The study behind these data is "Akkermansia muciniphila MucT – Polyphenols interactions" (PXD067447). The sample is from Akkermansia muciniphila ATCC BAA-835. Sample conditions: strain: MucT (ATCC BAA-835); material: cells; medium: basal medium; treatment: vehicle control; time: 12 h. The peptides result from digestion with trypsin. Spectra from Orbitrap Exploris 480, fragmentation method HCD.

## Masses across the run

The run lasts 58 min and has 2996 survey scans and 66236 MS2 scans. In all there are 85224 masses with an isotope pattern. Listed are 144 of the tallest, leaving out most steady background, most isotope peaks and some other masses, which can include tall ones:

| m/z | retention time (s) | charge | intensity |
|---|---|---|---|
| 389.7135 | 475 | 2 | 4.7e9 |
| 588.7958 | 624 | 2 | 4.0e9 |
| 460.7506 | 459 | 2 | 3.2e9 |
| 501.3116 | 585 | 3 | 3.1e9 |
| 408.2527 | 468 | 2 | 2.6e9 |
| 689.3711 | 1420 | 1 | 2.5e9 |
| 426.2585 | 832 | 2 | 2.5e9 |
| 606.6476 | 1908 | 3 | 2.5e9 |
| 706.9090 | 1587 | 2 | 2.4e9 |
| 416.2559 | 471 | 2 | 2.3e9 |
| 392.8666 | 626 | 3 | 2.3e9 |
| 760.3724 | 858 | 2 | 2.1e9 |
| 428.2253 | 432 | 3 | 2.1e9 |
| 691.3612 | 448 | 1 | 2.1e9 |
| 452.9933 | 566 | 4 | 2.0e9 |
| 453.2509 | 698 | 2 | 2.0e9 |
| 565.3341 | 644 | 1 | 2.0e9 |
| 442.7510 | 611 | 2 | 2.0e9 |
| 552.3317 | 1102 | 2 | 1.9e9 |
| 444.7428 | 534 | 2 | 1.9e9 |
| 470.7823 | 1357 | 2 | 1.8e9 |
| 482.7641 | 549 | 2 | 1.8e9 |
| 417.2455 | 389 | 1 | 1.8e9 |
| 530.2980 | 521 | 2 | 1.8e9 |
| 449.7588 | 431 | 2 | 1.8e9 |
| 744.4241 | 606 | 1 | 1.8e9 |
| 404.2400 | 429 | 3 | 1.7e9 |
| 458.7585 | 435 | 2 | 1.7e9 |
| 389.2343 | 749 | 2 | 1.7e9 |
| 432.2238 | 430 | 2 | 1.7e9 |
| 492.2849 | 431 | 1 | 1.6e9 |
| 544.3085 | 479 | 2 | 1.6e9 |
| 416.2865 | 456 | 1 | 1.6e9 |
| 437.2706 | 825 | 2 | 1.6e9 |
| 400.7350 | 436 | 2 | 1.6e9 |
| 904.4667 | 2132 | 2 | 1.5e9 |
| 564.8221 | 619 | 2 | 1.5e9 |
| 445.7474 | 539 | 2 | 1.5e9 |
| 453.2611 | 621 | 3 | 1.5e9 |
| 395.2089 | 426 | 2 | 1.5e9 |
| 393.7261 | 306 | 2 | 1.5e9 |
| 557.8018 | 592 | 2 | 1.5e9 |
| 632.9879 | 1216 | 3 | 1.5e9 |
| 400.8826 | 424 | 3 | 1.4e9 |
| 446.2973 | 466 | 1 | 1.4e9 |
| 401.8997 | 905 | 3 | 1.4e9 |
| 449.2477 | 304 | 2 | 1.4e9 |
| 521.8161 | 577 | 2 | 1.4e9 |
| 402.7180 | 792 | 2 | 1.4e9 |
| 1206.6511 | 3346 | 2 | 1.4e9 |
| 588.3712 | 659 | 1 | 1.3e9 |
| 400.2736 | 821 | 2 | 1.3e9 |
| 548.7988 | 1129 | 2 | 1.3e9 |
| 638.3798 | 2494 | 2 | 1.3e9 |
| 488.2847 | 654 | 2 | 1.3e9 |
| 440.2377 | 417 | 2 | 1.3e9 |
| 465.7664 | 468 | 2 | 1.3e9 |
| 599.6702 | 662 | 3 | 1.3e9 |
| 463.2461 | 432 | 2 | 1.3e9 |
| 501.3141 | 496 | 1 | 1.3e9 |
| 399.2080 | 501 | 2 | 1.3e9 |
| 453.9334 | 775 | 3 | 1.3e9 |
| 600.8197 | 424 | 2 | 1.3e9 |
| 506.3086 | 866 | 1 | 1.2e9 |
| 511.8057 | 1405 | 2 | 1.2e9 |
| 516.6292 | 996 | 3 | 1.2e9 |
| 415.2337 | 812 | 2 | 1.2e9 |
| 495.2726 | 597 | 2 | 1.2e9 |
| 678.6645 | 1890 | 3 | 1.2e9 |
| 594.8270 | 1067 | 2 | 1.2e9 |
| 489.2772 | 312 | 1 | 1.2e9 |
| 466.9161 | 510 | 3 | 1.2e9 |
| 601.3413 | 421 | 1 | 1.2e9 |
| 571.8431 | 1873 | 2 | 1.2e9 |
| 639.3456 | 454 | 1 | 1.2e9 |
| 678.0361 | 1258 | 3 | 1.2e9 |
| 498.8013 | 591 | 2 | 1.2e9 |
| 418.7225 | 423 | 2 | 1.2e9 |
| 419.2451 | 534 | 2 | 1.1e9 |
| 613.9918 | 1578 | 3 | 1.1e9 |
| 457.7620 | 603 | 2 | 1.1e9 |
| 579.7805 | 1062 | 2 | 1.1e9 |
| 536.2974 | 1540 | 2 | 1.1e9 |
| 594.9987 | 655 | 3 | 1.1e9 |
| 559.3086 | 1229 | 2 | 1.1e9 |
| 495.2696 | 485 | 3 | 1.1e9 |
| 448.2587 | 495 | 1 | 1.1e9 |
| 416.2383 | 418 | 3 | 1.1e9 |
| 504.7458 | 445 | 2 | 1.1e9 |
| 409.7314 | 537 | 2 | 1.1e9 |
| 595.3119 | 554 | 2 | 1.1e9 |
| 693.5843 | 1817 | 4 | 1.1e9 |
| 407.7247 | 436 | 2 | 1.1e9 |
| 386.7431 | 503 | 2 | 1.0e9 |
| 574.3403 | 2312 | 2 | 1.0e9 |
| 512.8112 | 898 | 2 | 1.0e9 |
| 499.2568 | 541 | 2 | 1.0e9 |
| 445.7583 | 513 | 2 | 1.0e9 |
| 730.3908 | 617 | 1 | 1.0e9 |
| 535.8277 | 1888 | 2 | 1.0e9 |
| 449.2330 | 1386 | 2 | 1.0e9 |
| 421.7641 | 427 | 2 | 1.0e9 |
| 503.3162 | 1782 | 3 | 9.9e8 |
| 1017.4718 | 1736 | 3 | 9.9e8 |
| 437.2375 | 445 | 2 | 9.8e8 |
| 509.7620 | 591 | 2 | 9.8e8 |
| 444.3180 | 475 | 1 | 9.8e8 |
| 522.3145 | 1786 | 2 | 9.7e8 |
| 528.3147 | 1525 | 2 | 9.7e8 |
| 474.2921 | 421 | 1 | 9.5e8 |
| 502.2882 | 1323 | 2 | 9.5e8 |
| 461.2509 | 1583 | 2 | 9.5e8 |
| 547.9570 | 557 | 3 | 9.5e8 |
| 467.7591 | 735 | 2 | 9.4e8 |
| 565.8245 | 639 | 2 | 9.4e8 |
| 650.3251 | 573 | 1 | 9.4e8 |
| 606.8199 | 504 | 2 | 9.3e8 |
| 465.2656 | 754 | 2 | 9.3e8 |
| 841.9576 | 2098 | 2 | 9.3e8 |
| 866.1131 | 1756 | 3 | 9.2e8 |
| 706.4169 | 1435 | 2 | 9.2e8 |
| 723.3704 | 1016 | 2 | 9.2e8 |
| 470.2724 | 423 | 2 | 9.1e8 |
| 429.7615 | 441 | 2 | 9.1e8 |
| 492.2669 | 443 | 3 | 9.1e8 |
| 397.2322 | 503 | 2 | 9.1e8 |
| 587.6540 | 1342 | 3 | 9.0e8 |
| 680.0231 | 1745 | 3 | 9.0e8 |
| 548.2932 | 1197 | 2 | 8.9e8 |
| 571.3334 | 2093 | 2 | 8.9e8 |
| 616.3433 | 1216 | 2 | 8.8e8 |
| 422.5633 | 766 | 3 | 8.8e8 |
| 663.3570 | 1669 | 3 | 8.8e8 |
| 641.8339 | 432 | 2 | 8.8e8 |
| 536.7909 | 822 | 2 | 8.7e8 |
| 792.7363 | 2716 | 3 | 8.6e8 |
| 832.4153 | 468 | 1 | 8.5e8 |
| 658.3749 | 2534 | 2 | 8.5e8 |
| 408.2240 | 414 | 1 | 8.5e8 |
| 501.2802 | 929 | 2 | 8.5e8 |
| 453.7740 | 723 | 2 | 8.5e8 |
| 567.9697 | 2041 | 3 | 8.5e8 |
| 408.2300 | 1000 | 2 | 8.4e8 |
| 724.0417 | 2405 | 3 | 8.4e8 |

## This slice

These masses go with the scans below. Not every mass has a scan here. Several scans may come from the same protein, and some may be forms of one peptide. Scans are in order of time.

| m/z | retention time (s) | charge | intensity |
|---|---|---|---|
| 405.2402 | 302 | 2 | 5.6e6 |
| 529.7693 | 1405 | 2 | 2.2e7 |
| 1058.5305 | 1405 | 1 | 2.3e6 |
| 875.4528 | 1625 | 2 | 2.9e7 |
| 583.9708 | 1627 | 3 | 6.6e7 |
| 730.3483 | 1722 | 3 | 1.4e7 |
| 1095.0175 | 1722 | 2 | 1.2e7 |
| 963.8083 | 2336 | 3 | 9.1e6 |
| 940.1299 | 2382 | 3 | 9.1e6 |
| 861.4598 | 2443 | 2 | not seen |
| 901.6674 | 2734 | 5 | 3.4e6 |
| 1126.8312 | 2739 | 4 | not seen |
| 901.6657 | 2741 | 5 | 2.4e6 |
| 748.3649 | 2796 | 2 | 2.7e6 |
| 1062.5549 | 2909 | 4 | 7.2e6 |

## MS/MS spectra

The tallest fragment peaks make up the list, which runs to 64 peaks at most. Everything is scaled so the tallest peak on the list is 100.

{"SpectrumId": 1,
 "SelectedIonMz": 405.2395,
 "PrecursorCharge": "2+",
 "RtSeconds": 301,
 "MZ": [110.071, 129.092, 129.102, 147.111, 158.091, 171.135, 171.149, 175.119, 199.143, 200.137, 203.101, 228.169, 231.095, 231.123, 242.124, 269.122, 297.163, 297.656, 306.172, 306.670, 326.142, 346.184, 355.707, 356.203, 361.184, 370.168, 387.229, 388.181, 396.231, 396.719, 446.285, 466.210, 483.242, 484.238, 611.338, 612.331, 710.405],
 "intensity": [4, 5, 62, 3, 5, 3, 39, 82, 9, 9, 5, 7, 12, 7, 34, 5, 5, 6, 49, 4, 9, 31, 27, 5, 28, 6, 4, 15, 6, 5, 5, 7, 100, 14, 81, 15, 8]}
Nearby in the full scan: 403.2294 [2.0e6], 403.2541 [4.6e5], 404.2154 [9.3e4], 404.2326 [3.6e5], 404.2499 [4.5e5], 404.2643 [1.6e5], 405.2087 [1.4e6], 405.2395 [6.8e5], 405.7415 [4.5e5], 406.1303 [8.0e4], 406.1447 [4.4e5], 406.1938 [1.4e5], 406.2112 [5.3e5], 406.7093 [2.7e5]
Call: VVKHGNR (98%)
Source protein: Anthranilate phosphoribosyltransferase (trpD, B2ULG6)
Labelled peaks: imm. H (110.071), y1-NH3+ (158.091), a2+ (171.149), y1+ (175.119), b2+ (199.143), internal VK (228.169), y4++ (242.124), y5-NH3++ (297.656), y5++ (306.172), y3+ (346.184), y6++ (355.707), p-H2O++ (396.231), b4-H2O+ (446.285), y4-NH3+ (466.210), y4+ (483.242), y5+ (611.338), y6+ (710.405)

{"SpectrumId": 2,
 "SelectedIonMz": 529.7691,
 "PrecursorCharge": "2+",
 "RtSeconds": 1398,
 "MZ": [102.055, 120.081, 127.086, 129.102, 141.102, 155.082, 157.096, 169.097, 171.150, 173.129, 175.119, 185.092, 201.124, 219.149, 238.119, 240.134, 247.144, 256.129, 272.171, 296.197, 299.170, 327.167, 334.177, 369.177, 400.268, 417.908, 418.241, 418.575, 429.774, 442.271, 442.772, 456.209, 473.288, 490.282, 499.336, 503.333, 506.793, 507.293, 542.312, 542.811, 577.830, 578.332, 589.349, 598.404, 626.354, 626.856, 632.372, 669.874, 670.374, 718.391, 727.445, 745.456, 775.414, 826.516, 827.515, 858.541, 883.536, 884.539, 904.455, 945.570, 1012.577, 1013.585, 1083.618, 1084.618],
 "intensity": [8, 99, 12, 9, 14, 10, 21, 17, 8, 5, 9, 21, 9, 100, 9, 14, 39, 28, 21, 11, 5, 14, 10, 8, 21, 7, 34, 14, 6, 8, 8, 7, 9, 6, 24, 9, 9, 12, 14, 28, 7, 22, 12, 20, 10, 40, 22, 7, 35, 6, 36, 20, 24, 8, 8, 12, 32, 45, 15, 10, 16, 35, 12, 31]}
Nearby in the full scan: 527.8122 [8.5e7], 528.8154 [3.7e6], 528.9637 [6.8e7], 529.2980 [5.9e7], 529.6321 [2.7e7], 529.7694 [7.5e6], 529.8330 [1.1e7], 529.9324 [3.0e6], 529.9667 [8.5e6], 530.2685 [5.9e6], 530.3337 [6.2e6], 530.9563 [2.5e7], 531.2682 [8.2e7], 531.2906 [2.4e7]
Call: GPEGEVMALR (90%)
Source protein: Anthranilate phosphoribosyltransferase (trpD, B2ULG6)
Labelled peaks: imm. E (102.055), a2+ (127.086), b2+ (155.082), y1+ (175.119), a3+ (256.129), y4+ (490.282), y5+ (589.349), y6+ (718.391), y7+ (775.414), y8+ (904.455)
Apparently also in the isolation window: FVSPAAEGVEVVKPR/3 at m/z 528.96, with b2+ (247.144), y2+ (272.171), b3+ (334.177), y3+ (400.268), y4+ (499.336), y5+ (598.404), y6+ (727.445), y7+ (826.516), y8+ (883.536), y9+ (1012.577), y10+ (1083.618)

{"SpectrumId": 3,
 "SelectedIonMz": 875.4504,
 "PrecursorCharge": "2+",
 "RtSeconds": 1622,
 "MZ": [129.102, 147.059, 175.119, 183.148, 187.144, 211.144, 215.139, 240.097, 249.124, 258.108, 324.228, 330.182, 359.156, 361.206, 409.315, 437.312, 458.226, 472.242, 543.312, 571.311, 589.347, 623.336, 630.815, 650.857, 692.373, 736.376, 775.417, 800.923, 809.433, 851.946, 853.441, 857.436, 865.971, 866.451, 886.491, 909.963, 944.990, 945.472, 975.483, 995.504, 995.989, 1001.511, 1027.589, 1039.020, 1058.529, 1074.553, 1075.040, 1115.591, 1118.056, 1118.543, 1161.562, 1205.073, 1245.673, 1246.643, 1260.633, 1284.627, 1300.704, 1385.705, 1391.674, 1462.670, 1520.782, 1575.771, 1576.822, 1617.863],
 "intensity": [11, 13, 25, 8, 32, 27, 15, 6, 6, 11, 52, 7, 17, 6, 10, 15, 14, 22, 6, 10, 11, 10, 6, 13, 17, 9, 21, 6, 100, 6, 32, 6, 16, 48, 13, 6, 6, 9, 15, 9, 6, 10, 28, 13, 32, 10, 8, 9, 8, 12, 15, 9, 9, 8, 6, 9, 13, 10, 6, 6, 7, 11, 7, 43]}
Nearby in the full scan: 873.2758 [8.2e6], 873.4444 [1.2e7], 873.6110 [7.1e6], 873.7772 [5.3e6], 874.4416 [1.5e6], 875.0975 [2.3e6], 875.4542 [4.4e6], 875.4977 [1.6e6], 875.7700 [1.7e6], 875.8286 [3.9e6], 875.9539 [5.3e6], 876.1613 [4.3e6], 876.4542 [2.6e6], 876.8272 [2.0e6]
Relative to scan 2, this peptide measures about 691.36 Da heavier. Recurring here: that scan's y1+, y5+ and y7+.
Call: FTVTSRGPEGEVMALR (99%)
Source protein: Anthranilate phosphoribosyltransferase (trpD, B2ULG6)
Labelled peaks: y1+ (175.119), b2+ (249.124), b3-H2O+ (330.182), y5+ (589.347), b12++ (630.815), b6+ (692.373), y7+ (775.417), p-H2O++ (866.451), b9+ (975.483), y9+ (1001.511), y10+ (1058.529), b11+ (1161.562), b12+ (1260.633), y12-NH3+ (1284.627), y13-NH3+ (1385.705), b13+ (1391.674), b15+ (1575.771)

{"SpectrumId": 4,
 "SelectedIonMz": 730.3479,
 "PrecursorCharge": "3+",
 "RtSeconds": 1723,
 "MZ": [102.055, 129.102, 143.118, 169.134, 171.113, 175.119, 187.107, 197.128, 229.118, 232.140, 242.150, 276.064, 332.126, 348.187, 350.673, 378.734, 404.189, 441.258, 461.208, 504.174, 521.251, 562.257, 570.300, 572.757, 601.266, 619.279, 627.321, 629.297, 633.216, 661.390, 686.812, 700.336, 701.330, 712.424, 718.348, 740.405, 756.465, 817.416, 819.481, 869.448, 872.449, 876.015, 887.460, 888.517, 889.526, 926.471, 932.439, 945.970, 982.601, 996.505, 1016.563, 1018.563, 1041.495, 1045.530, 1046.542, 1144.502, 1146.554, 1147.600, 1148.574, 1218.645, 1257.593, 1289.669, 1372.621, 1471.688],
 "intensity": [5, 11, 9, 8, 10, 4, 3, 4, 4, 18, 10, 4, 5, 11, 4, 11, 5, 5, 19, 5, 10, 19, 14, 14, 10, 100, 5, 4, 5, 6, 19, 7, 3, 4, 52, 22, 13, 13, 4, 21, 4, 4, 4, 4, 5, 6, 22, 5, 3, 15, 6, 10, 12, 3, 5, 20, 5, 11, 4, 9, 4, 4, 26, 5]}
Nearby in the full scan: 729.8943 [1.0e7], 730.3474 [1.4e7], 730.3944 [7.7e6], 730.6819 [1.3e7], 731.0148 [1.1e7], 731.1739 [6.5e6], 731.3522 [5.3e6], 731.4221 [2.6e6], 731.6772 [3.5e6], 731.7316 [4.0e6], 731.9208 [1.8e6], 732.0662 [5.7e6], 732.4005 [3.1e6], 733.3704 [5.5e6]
Call: ANRVEGLEGDCIDVVGTGGDGR (99%)
Source protein: Anthranilate phosphoribosyltransferase (trpD, B2ULG6)
Labelled peaks: imm. E (102.055), internal GL-CO (143.118), internal GL (171.113), y1+ (175.119), internal VE (229.118), y2+ (232.140), internal GDC (276.064), internal DCI (332.126), y8-H2O++ (350.673), y4+ (404.189), b4+ (441.258), y5+ (461.208), b10++ (521.251), y6+ (562.257), b5+ (570.300), b11++ (572.757), y7-H2O+ (601.266), y7+ (619.279), b6+ (627.321), b12++ (629.297), b13++ (686.812), y8-H2O+ (700.336), y8+ (718.348), b7+ (740.405), y9+ (817.416), b8+ (869.448), b9+ (926.471), y10+ (932.439), b10+ (1041.495), y11+ (1045.530), b11+ (1144.502), b12+ (1257.593), b13+ (1372.621), b14+ (1471.688)

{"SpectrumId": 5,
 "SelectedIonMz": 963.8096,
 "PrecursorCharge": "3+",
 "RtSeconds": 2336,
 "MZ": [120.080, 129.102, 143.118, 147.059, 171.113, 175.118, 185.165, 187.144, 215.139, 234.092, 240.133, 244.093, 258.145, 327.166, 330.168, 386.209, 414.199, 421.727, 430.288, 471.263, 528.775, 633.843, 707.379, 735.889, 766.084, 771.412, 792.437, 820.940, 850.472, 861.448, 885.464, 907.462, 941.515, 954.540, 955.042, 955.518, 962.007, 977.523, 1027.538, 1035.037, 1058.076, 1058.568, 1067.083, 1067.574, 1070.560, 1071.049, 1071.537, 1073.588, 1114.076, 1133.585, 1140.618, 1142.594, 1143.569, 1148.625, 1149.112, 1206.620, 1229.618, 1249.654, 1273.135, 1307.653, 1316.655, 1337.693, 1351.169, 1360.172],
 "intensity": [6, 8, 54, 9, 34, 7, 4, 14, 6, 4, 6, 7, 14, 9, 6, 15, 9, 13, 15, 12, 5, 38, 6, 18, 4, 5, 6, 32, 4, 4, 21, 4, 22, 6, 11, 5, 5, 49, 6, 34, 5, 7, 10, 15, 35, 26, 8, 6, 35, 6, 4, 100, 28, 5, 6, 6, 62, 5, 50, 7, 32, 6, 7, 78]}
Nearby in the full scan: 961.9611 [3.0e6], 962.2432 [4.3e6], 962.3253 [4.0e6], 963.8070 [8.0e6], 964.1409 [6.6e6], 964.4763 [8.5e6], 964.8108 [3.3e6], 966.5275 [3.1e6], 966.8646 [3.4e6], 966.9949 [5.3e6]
Call: AVSSSC[+71.0371]GSADALEGLGFPLDVAPEDVRR (90%)
Source protein: Anthranilate phosphoribosyltransferase (trpD, B2ULG6)
Labelled peaks: imm. F (120.080), a2+ (143.118), b2+ (171.113), y1+ (175.118), b3-H2O+ (240.133), b3+ (258.145), b4-H2O+ (327.166), y6++ (386.209), b5-H2O+ (414.199), y7++ (421.727), y3+ (430.288), y8++ (471.263), y9++ (528.775), y11++ (633.843), y12++ (707.379), y13++ (735.889), y6+ (771.412), y14++ (792.437), y15++ (820.940), y16++ (885.464), y8+ (941.515), y18++ (977.523), y19++ (1035.037), y20++ (1070.560), y21++ (1114.076), y22-H2O++ (1133.585), y22++ (1142.594), y23++ (1229.618), y11-NH3+ (1249.654), y24++ (1273.135), y25++ (1316.655), y26++ (1360.172)

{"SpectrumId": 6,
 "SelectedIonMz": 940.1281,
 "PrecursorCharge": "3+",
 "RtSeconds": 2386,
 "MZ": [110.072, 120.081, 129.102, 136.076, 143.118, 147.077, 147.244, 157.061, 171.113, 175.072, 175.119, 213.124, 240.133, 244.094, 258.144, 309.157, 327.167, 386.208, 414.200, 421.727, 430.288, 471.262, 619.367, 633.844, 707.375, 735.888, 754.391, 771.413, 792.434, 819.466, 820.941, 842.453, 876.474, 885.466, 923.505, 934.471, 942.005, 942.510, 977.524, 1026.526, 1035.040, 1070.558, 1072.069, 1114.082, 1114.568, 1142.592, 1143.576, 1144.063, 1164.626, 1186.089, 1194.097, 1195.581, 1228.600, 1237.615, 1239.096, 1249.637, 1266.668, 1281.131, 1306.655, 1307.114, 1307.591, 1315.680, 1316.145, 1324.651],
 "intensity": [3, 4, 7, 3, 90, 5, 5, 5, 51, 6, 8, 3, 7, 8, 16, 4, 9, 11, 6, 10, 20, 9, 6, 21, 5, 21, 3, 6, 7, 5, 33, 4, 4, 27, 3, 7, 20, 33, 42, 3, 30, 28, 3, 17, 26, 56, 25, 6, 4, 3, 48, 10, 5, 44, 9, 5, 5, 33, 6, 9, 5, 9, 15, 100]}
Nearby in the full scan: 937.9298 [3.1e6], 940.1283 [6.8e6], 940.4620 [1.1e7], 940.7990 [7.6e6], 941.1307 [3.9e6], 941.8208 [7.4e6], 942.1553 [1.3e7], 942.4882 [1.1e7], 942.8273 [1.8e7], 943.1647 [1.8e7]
Compared with scan 5, this peptide measures about 71.04 Da lighter. Recurring here: scan 5's y14++, y15++, y16++, y18++, y19++, y20++, y21++ and y22++. Moved by the same mass, divided by the ion's charge: scan 5's y23++ to 1194.097, y24++ to 1237.615, y25++ to 1281.131, y26++ to 1324.651.
Call: AVSSSCGSADALEGLGFPLDVAPEDVRR (99%)
Source protein: Anthranilate phosphoribosyltransferase (trpD, B2ULG6)
Labelled peaks: imm. F (120.081), a2+ (143.118), internal SS-CO (147.077), internal SS-H2O (157.061), b2+ (171.113), internal SS (175.072), y1+ (175.119), b3-H2O+ (240.133), b3+ (258.144), b4-H2O+ (327.167), y6++ (386.208), b5-H2O+ (414.200), y7++ (421.727), y3+ (430.288), y8++ (471.262), y11++ (633.844), y12++ (707.375), y13++ (735.888), y6-NH3+ (754.391), y6+ (771.413), y14++ (792.434), y15++ (820.941), y7+ (842.453), y16-H2O++ (876.474), y16++ (885.466), y8-H2O+ (923.505), y17++ (942.005), y17++ iso1 (942.510), y18++ (977.524), y19-NH3++ (1026.526), y19++ (1035.040), y20++ (1070.558), y21++ (1114.082), y22++ (1142.592), y23++ (1194.097), y24-H2O++ (1228.600), y24++ (1237.615), y11-NH3+ (1249.637), y11+ (1266.668), y25++ (1281.131), y26-NH3++ (1316.145), y26++ (1324.651)

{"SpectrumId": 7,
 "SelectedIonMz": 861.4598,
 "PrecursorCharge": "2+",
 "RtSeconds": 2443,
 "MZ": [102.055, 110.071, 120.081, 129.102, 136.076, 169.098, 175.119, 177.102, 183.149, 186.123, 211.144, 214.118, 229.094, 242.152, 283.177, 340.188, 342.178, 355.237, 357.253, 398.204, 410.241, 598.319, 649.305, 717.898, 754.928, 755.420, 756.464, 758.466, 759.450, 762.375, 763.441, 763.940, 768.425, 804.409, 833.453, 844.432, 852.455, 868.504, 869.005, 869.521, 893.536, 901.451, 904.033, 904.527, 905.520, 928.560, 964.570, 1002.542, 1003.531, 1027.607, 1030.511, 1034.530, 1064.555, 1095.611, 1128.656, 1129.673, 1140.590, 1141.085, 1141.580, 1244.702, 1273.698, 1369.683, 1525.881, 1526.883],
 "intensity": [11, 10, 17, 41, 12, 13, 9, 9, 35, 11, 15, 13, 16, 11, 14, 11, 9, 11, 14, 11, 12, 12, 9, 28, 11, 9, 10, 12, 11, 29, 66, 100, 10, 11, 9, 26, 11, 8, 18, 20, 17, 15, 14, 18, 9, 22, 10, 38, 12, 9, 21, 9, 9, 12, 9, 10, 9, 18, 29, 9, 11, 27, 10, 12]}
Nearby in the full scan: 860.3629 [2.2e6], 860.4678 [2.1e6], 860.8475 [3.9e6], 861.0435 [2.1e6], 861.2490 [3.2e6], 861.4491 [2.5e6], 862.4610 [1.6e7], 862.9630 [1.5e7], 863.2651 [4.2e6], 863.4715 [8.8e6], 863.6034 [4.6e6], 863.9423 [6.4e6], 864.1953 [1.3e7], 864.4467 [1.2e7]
Call: GETPLEMAHAVGIALGR (90%)
Source protein: Anthranilate phosphoribosyltransferase (trpD, B2ULG6)
Labelled peaks: imm. E (102.055), imm. H (110.071), y1+ (175.119), y14++ (717.898), y15++ (768.425), p-H2O++ (852.455), y9+ (893.536), y10+ (964.570), y11+ (1095.611)

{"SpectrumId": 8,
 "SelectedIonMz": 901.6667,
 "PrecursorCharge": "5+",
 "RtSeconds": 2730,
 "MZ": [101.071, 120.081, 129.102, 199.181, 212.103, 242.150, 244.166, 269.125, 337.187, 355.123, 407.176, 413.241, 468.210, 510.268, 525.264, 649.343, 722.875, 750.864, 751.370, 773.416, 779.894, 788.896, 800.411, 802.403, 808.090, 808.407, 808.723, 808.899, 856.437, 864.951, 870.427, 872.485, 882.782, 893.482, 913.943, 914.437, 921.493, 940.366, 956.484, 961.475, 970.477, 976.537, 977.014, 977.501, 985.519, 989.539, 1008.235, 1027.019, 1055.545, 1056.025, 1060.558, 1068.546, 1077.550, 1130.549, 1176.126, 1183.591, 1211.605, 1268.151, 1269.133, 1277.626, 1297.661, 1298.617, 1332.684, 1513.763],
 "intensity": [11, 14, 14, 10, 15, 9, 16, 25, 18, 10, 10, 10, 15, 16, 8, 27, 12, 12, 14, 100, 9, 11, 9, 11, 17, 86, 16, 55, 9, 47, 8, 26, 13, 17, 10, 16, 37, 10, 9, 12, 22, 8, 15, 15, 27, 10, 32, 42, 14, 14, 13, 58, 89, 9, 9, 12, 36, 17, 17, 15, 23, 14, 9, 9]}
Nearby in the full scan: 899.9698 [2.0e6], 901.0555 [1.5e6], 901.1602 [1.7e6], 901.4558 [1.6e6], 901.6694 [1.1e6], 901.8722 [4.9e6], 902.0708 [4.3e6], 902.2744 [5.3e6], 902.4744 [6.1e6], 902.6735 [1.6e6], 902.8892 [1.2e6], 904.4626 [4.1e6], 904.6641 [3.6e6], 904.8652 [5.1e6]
Call: YNDRPWVGIQFHPESILTPNGLQLLGNFPDNVVPSGQKEK (90%)
Source protein: Anthranilate phosphoribosyltransferase (trpD, B2ULG6)
Labelled peaks: imm. Q (101.071), imm. F (120.081), y1-H2O+ (129.102), internal PN (212.103), internal IQ (242.150), internal PNG (269.125), internal PNGLQ (510.268), y12++ (649.343), y13++ (722.875), y7+ (773.416), y14++ (779.894), y15++ (808.407), y16-NH3++ (856.437), y16++ (864.951), b14++ (870.427), y8+ (872.485), y25+++ (893.482), b15++ (913.943), b15++ iso1 (914.437), y17++ (921.493), b16-H2O++ (961.475), b16++ (970.477), y18-NH3++ (977.014), y18++ (985.519), b17++ (1027.019), b18-H2O++ (1068.546), b18++ (1077.550), y22++ (1176.126), y11-NH3+ (1183.591), b21++ (1211.605), b22++ (1268.151), y12+ (1297.661)

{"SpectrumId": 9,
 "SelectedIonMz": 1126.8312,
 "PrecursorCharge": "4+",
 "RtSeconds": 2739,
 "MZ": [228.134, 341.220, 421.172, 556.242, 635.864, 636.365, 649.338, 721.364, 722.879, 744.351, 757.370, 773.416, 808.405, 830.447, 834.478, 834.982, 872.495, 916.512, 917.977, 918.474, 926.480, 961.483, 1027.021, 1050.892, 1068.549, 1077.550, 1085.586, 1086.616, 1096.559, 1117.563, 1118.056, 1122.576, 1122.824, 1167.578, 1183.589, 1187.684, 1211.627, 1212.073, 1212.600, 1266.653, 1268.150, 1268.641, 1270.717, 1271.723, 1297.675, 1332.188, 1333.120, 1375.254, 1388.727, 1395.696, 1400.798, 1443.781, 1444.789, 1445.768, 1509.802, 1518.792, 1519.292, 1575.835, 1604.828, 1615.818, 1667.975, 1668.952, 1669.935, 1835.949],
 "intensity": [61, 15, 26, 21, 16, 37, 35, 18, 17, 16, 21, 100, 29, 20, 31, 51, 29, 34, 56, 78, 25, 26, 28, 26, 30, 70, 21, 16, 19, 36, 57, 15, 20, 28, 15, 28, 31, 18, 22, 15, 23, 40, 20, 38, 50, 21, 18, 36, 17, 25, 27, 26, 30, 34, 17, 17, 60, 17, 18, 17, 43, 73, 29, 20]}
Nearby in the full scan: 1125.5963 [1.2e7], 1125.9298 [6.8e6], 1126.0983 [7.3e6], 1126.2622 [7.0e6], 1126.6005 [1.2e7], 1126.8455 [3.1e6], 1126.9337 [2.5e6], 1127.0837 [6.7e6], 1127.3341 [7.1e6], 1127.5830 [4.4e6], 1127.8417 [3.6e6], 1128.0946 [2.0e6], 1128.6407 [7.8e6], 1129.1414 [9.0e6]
Same neutral mass as scan 8, at another charge and at about the same time. Shared peaks include scan 8's b18++, b22++, y7+, y8+, y12+, y12++, y13++ and y15++.
Call: YNDRPWVGIQFHPESILTPNGLQLLGNFPDNVVPSGQKEK (90%)
Source protein: Anthranilate phosphoribosyltransferase (trpD, B2ULG6)
Labelled peaks: y12++ (649.338), y13++ (722.879), b12++ (757.370), y7+ (773.416), y15++ (808.405), y8+ (872.495), b16-H2O++ (961.483), b17++ (1027.021), y10-NH3+ (1068.549), b18++ (1077.550), y10+ (1085.586), b19-NH3++ (1117.563), b19-NH3++ iso1 (1118.056), p-NH3++++ (1122.576), p-NH3++++ iso1 (1122.824), y11-NH3+ (1183.589), b32+++ (1211.627), b10-NH3+ (1212.600), b22++ (1268.150), b22++ iso1 (1268.641), y12+ (1297.675), b23++ (1332.188), b24++ (1388.727), y15+ (1615.818)

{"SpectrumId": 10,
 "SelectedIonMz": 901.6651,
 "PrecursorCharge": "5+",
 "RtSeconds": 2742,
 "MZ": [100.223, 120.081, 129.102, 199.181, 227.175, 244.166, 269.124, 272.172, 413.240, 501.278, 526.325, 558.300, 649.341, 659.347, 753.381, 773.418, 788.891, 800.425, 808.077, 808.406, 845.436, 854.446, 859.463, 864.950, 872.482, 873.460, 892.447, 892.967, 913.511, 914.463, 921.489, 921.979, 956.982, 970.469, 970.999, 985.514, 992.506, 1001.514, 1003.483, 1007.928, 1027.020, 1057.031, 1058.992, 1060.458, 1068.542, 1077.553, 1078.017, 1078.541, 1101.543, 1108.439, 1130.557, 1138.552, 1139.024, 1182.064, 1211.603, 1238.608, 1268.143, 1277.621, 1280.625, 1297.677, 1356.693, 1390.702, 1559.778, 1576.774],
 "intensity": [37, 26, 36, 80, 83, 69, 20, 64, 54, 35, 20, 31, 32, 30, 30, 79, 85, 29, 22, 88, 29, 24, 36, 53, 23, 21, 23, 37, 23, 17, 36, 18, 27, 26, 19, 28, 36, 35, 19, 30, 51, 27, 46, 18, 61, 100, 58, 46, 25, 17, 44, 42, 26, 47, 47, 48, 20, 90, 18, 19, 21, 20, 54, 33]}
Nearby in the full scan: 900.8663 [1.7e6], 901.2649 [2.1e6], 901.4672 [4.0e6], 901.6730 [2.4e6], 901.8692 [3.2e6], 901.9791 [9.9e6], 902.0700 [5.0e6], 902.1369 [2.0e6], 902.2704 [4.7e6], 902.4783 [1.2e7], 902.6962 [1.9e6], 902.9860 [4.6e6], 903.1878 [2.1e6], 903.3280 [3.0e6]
Same neutral mass as scan 9, at another charge and at about the same time. The peaks in common include scan 9's b17++, b18++, b22++, y7+, y8+, y12+, y12++ and y15++.
Call: YNDRPWVGIQFHPESILTPNGLQLLGNFPDNVVPSGQKEK (90%)
Source protein: Anthranilate phosphoribosyltransferase (trpD, B2ULG6)
Labelled peaks: imm. F (120.081), y1-H2O+ (129.102), internal PNG (269.124), y12++ (649.341), y7+ (773.418), b21+++ (808.077), y15++ (808.406), y16++ (864.950), y8+ (872.482), y17++ (921.489), b16++ (970.469), y18++ (985.514), b17++ (1027.020), b18-H2O++ (1068.542), b18++ (1077.553), b9+ (1101.543), b21++ (1211.603), b22++ (1268.143), y12+ (1297.677)
Apparently also in the isolation window: IIADIFEFTSKYMPK/2 at m/z 901.98, with b2+ (227.175), y2+ (244.166), b4+ (413.240), b5+ (526.325), y7+ (854.446), y8+ (1001.514), y9+ (1130.557), y10+ (1277.621), y11+ (1390.702), b13+ (1559.778), y13+ (1576.774)

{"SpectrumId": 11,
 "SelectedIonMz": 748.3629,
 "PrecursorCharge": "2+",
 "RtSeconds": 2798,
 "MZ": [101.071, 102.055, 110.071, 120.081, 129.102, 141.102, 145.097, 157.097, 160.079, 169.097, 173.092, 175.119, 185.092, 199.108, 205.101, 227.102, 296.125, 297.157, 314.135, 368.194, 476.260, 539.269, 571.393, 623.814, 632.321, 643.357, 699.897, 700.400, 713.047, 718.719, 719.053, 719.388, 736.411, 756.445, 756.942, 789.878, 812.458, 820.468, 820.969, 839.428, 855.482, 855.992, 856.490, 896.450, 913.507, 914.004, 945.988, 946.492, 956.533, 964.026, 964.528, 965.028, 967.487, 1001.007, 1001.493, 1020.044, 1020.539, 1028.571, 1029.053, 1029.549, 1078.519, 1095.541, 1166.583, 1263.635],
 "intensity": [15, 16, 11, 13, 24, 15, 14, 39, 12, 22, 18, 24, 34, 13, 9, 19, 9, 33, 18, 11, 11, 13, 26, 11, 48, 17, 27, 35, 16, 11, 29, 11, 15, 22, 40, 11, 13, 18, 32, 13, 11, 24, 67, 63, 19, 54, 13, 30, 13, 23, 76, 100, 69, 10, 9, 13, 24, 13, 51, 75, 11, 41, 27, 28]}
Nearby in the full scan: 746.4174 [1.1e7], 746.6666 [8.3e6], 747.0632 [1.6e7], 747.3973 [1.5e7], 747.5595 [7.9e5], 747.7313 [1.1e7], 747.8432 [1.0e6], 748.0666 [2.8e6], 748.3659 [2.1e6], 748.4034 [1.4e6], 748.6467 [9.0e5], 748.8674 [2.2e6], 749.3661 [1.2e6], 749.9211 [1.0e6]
Call: MTPAQAGCFLMGLR (99%)
Source protein: Anthranilate phosphoribosyltransferase (trpD, B2ULG6)
Labelled peaks: imm. Q (101.071), imm. F (120.081), y1+ (175.119), a2+ (205.101), internal PAQ (297.157), internal PAQA (368.194), y4+ (476.260), y12-NH3++ (623.814), y12++ (632.321), y6-NH3+ (719.388), y6+ (736.411), y7+ (839.428), y8+ (896.450), y9+ (967.487), y10-NH3+ (1078.519), y10+ (1095.541), y11+ (1166.583), y12+ (1263.635)

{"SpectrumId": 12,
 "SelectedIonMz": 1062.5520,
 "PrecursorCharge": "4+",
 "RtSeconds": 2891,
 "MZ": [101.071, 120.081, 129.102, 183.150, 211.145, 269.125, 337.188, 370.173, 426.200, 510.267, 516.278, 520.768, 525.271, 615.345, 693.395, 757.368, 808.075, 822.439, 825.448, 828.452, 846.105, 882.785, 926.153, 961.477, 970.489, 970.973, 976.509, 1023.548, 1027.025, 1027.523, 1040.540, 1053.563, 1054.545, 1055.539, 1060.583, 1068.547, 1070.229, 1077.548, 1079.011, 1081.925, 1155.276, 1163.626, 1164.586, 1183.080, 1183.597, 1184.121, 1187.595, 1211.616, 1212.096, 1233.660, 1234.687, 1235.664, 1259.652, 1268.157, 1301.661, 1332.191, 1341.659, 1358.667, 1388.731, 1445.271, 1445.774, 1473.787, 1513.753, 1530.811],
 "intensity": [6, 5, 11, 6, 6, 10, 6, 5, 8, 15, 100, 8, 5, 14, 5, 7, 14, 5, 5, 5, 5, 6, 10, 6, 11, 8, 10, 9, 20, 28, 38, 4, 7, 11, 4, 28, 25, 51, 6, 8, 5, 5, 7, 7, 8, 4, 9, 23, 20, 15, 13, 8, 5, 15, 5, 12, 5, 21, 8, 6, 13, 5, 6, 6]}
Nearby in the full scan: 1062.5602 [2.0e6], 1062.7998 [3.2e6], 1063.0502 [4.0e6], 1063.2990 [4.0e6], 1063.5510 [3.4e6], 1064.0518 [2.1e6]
Relative to scan 10, the neutral mass is about 257.11 Da lighter. Shared peaks include scan 10's b16++, b17++, b18++, b21++, b21+++ and b22++.
Call: YNDRPWVGIQFHPESILTPNGLQLLGNFPDNVVPSGQK (90%)
Source protein: Anthranilate phosphoribosyltransferase (trpD, B2ULG6)
Labelled peaks: imm. Q (101.071), imm. F (120.081), y1-H2O+ (129.102), internal PNG (269.125), internal TPNG (370.173), internal PDNV (426.200), internal PNGLQ (510.267), y5+ (516.278), y10++ (520.768), internal PDNVV (525.271), y6+ (615.345), b12++ (757.368), b21+++ (808.075), y8+ (828.452), b24+++ (926.153), b16-H2O++ (961.477), b16++ (970.489), b17++ (1027.025), b17++ iso1 (1027.523), y10+ (1040.540), b18-H2O++ (1068.547), b18++ (1077.548), b20++ (1183.080), y11+ (1187.595), b21++ (1211.616), y34+++ (1233.660), b22-NH3++ (1259.652), b22++ (1268.157), y12+ (1301.661), b23++ (1332.191), y13-NH3+ (1341.659), y13+ (1358.667), b24++ (1388.731), b25++ (1445.271), b25++ iso1 (1445.774), b26++ (1473.787), b12+ (1513.753), b27++ (1530.811)

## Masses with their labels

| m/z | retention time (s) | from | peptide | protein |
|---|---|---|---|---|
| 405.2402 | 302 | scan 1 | VVKHGNR | trpD |
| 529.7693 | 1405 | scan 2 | GPEGEVMALR | trpD |
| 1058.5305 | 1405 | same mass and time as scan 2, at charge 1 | GPEGEVMALR | trpD |
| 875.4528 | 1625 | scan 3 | FTVTSRGPEGEVMALR | trpD |
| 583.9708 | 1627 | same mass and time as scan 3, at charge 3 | FTVTSRGPEGEVMALR | trpD |
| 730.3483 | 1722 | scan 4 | ANRVEGLEGDCIDVVGTGGDGR | trpD |
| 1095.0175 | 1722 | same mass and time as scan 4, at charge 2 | ANRVEGLEGDCIDVVGTGGDGR | trpD |
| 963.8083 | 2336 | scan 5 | AVSSSC[+71.0371]GSADALEGLGFPLDVAPEDVRR | trpD |
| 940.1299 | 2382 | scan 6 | AVSSSCGSADALEGLGFPLDVAPEDVRR | trpD |
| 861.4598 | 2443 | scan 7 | GETPLEMAHAVGIALGR | trpD |
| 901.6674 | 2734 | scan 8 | YNDRPWVGIQFHPESILTPNGLQLLGNFPDNVVPSGQKEK | trpD |
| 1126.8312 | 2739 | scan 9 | YNDRPWVGIQFHPESILTPNGLQLLGNFPDNVVPSGQKEK | trpD |
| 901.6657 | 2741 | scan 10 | YNDRPWVGIQFHPESILTPNGLQLLGNFPDNVVPSGQKEK | trpD |
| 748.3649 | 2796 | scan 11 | MTPAQAGCFLMGLR | trpD |
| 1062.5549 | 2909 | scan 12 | YNDRPWVGIQFHPESILTPNGLQLLGNFPDNVVPSGQK | trpD |

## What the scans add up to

- Scans 1, 2, 3, 4, 5, 6, 7, 8, 9, 10, 11 and 12: 9 peptides of Anthranilate phosphoribosyltransferase (trpD, B2ULG6). These scans cover residues 144-199, 231-244, 247-285 and 305-339 of its 530 residues.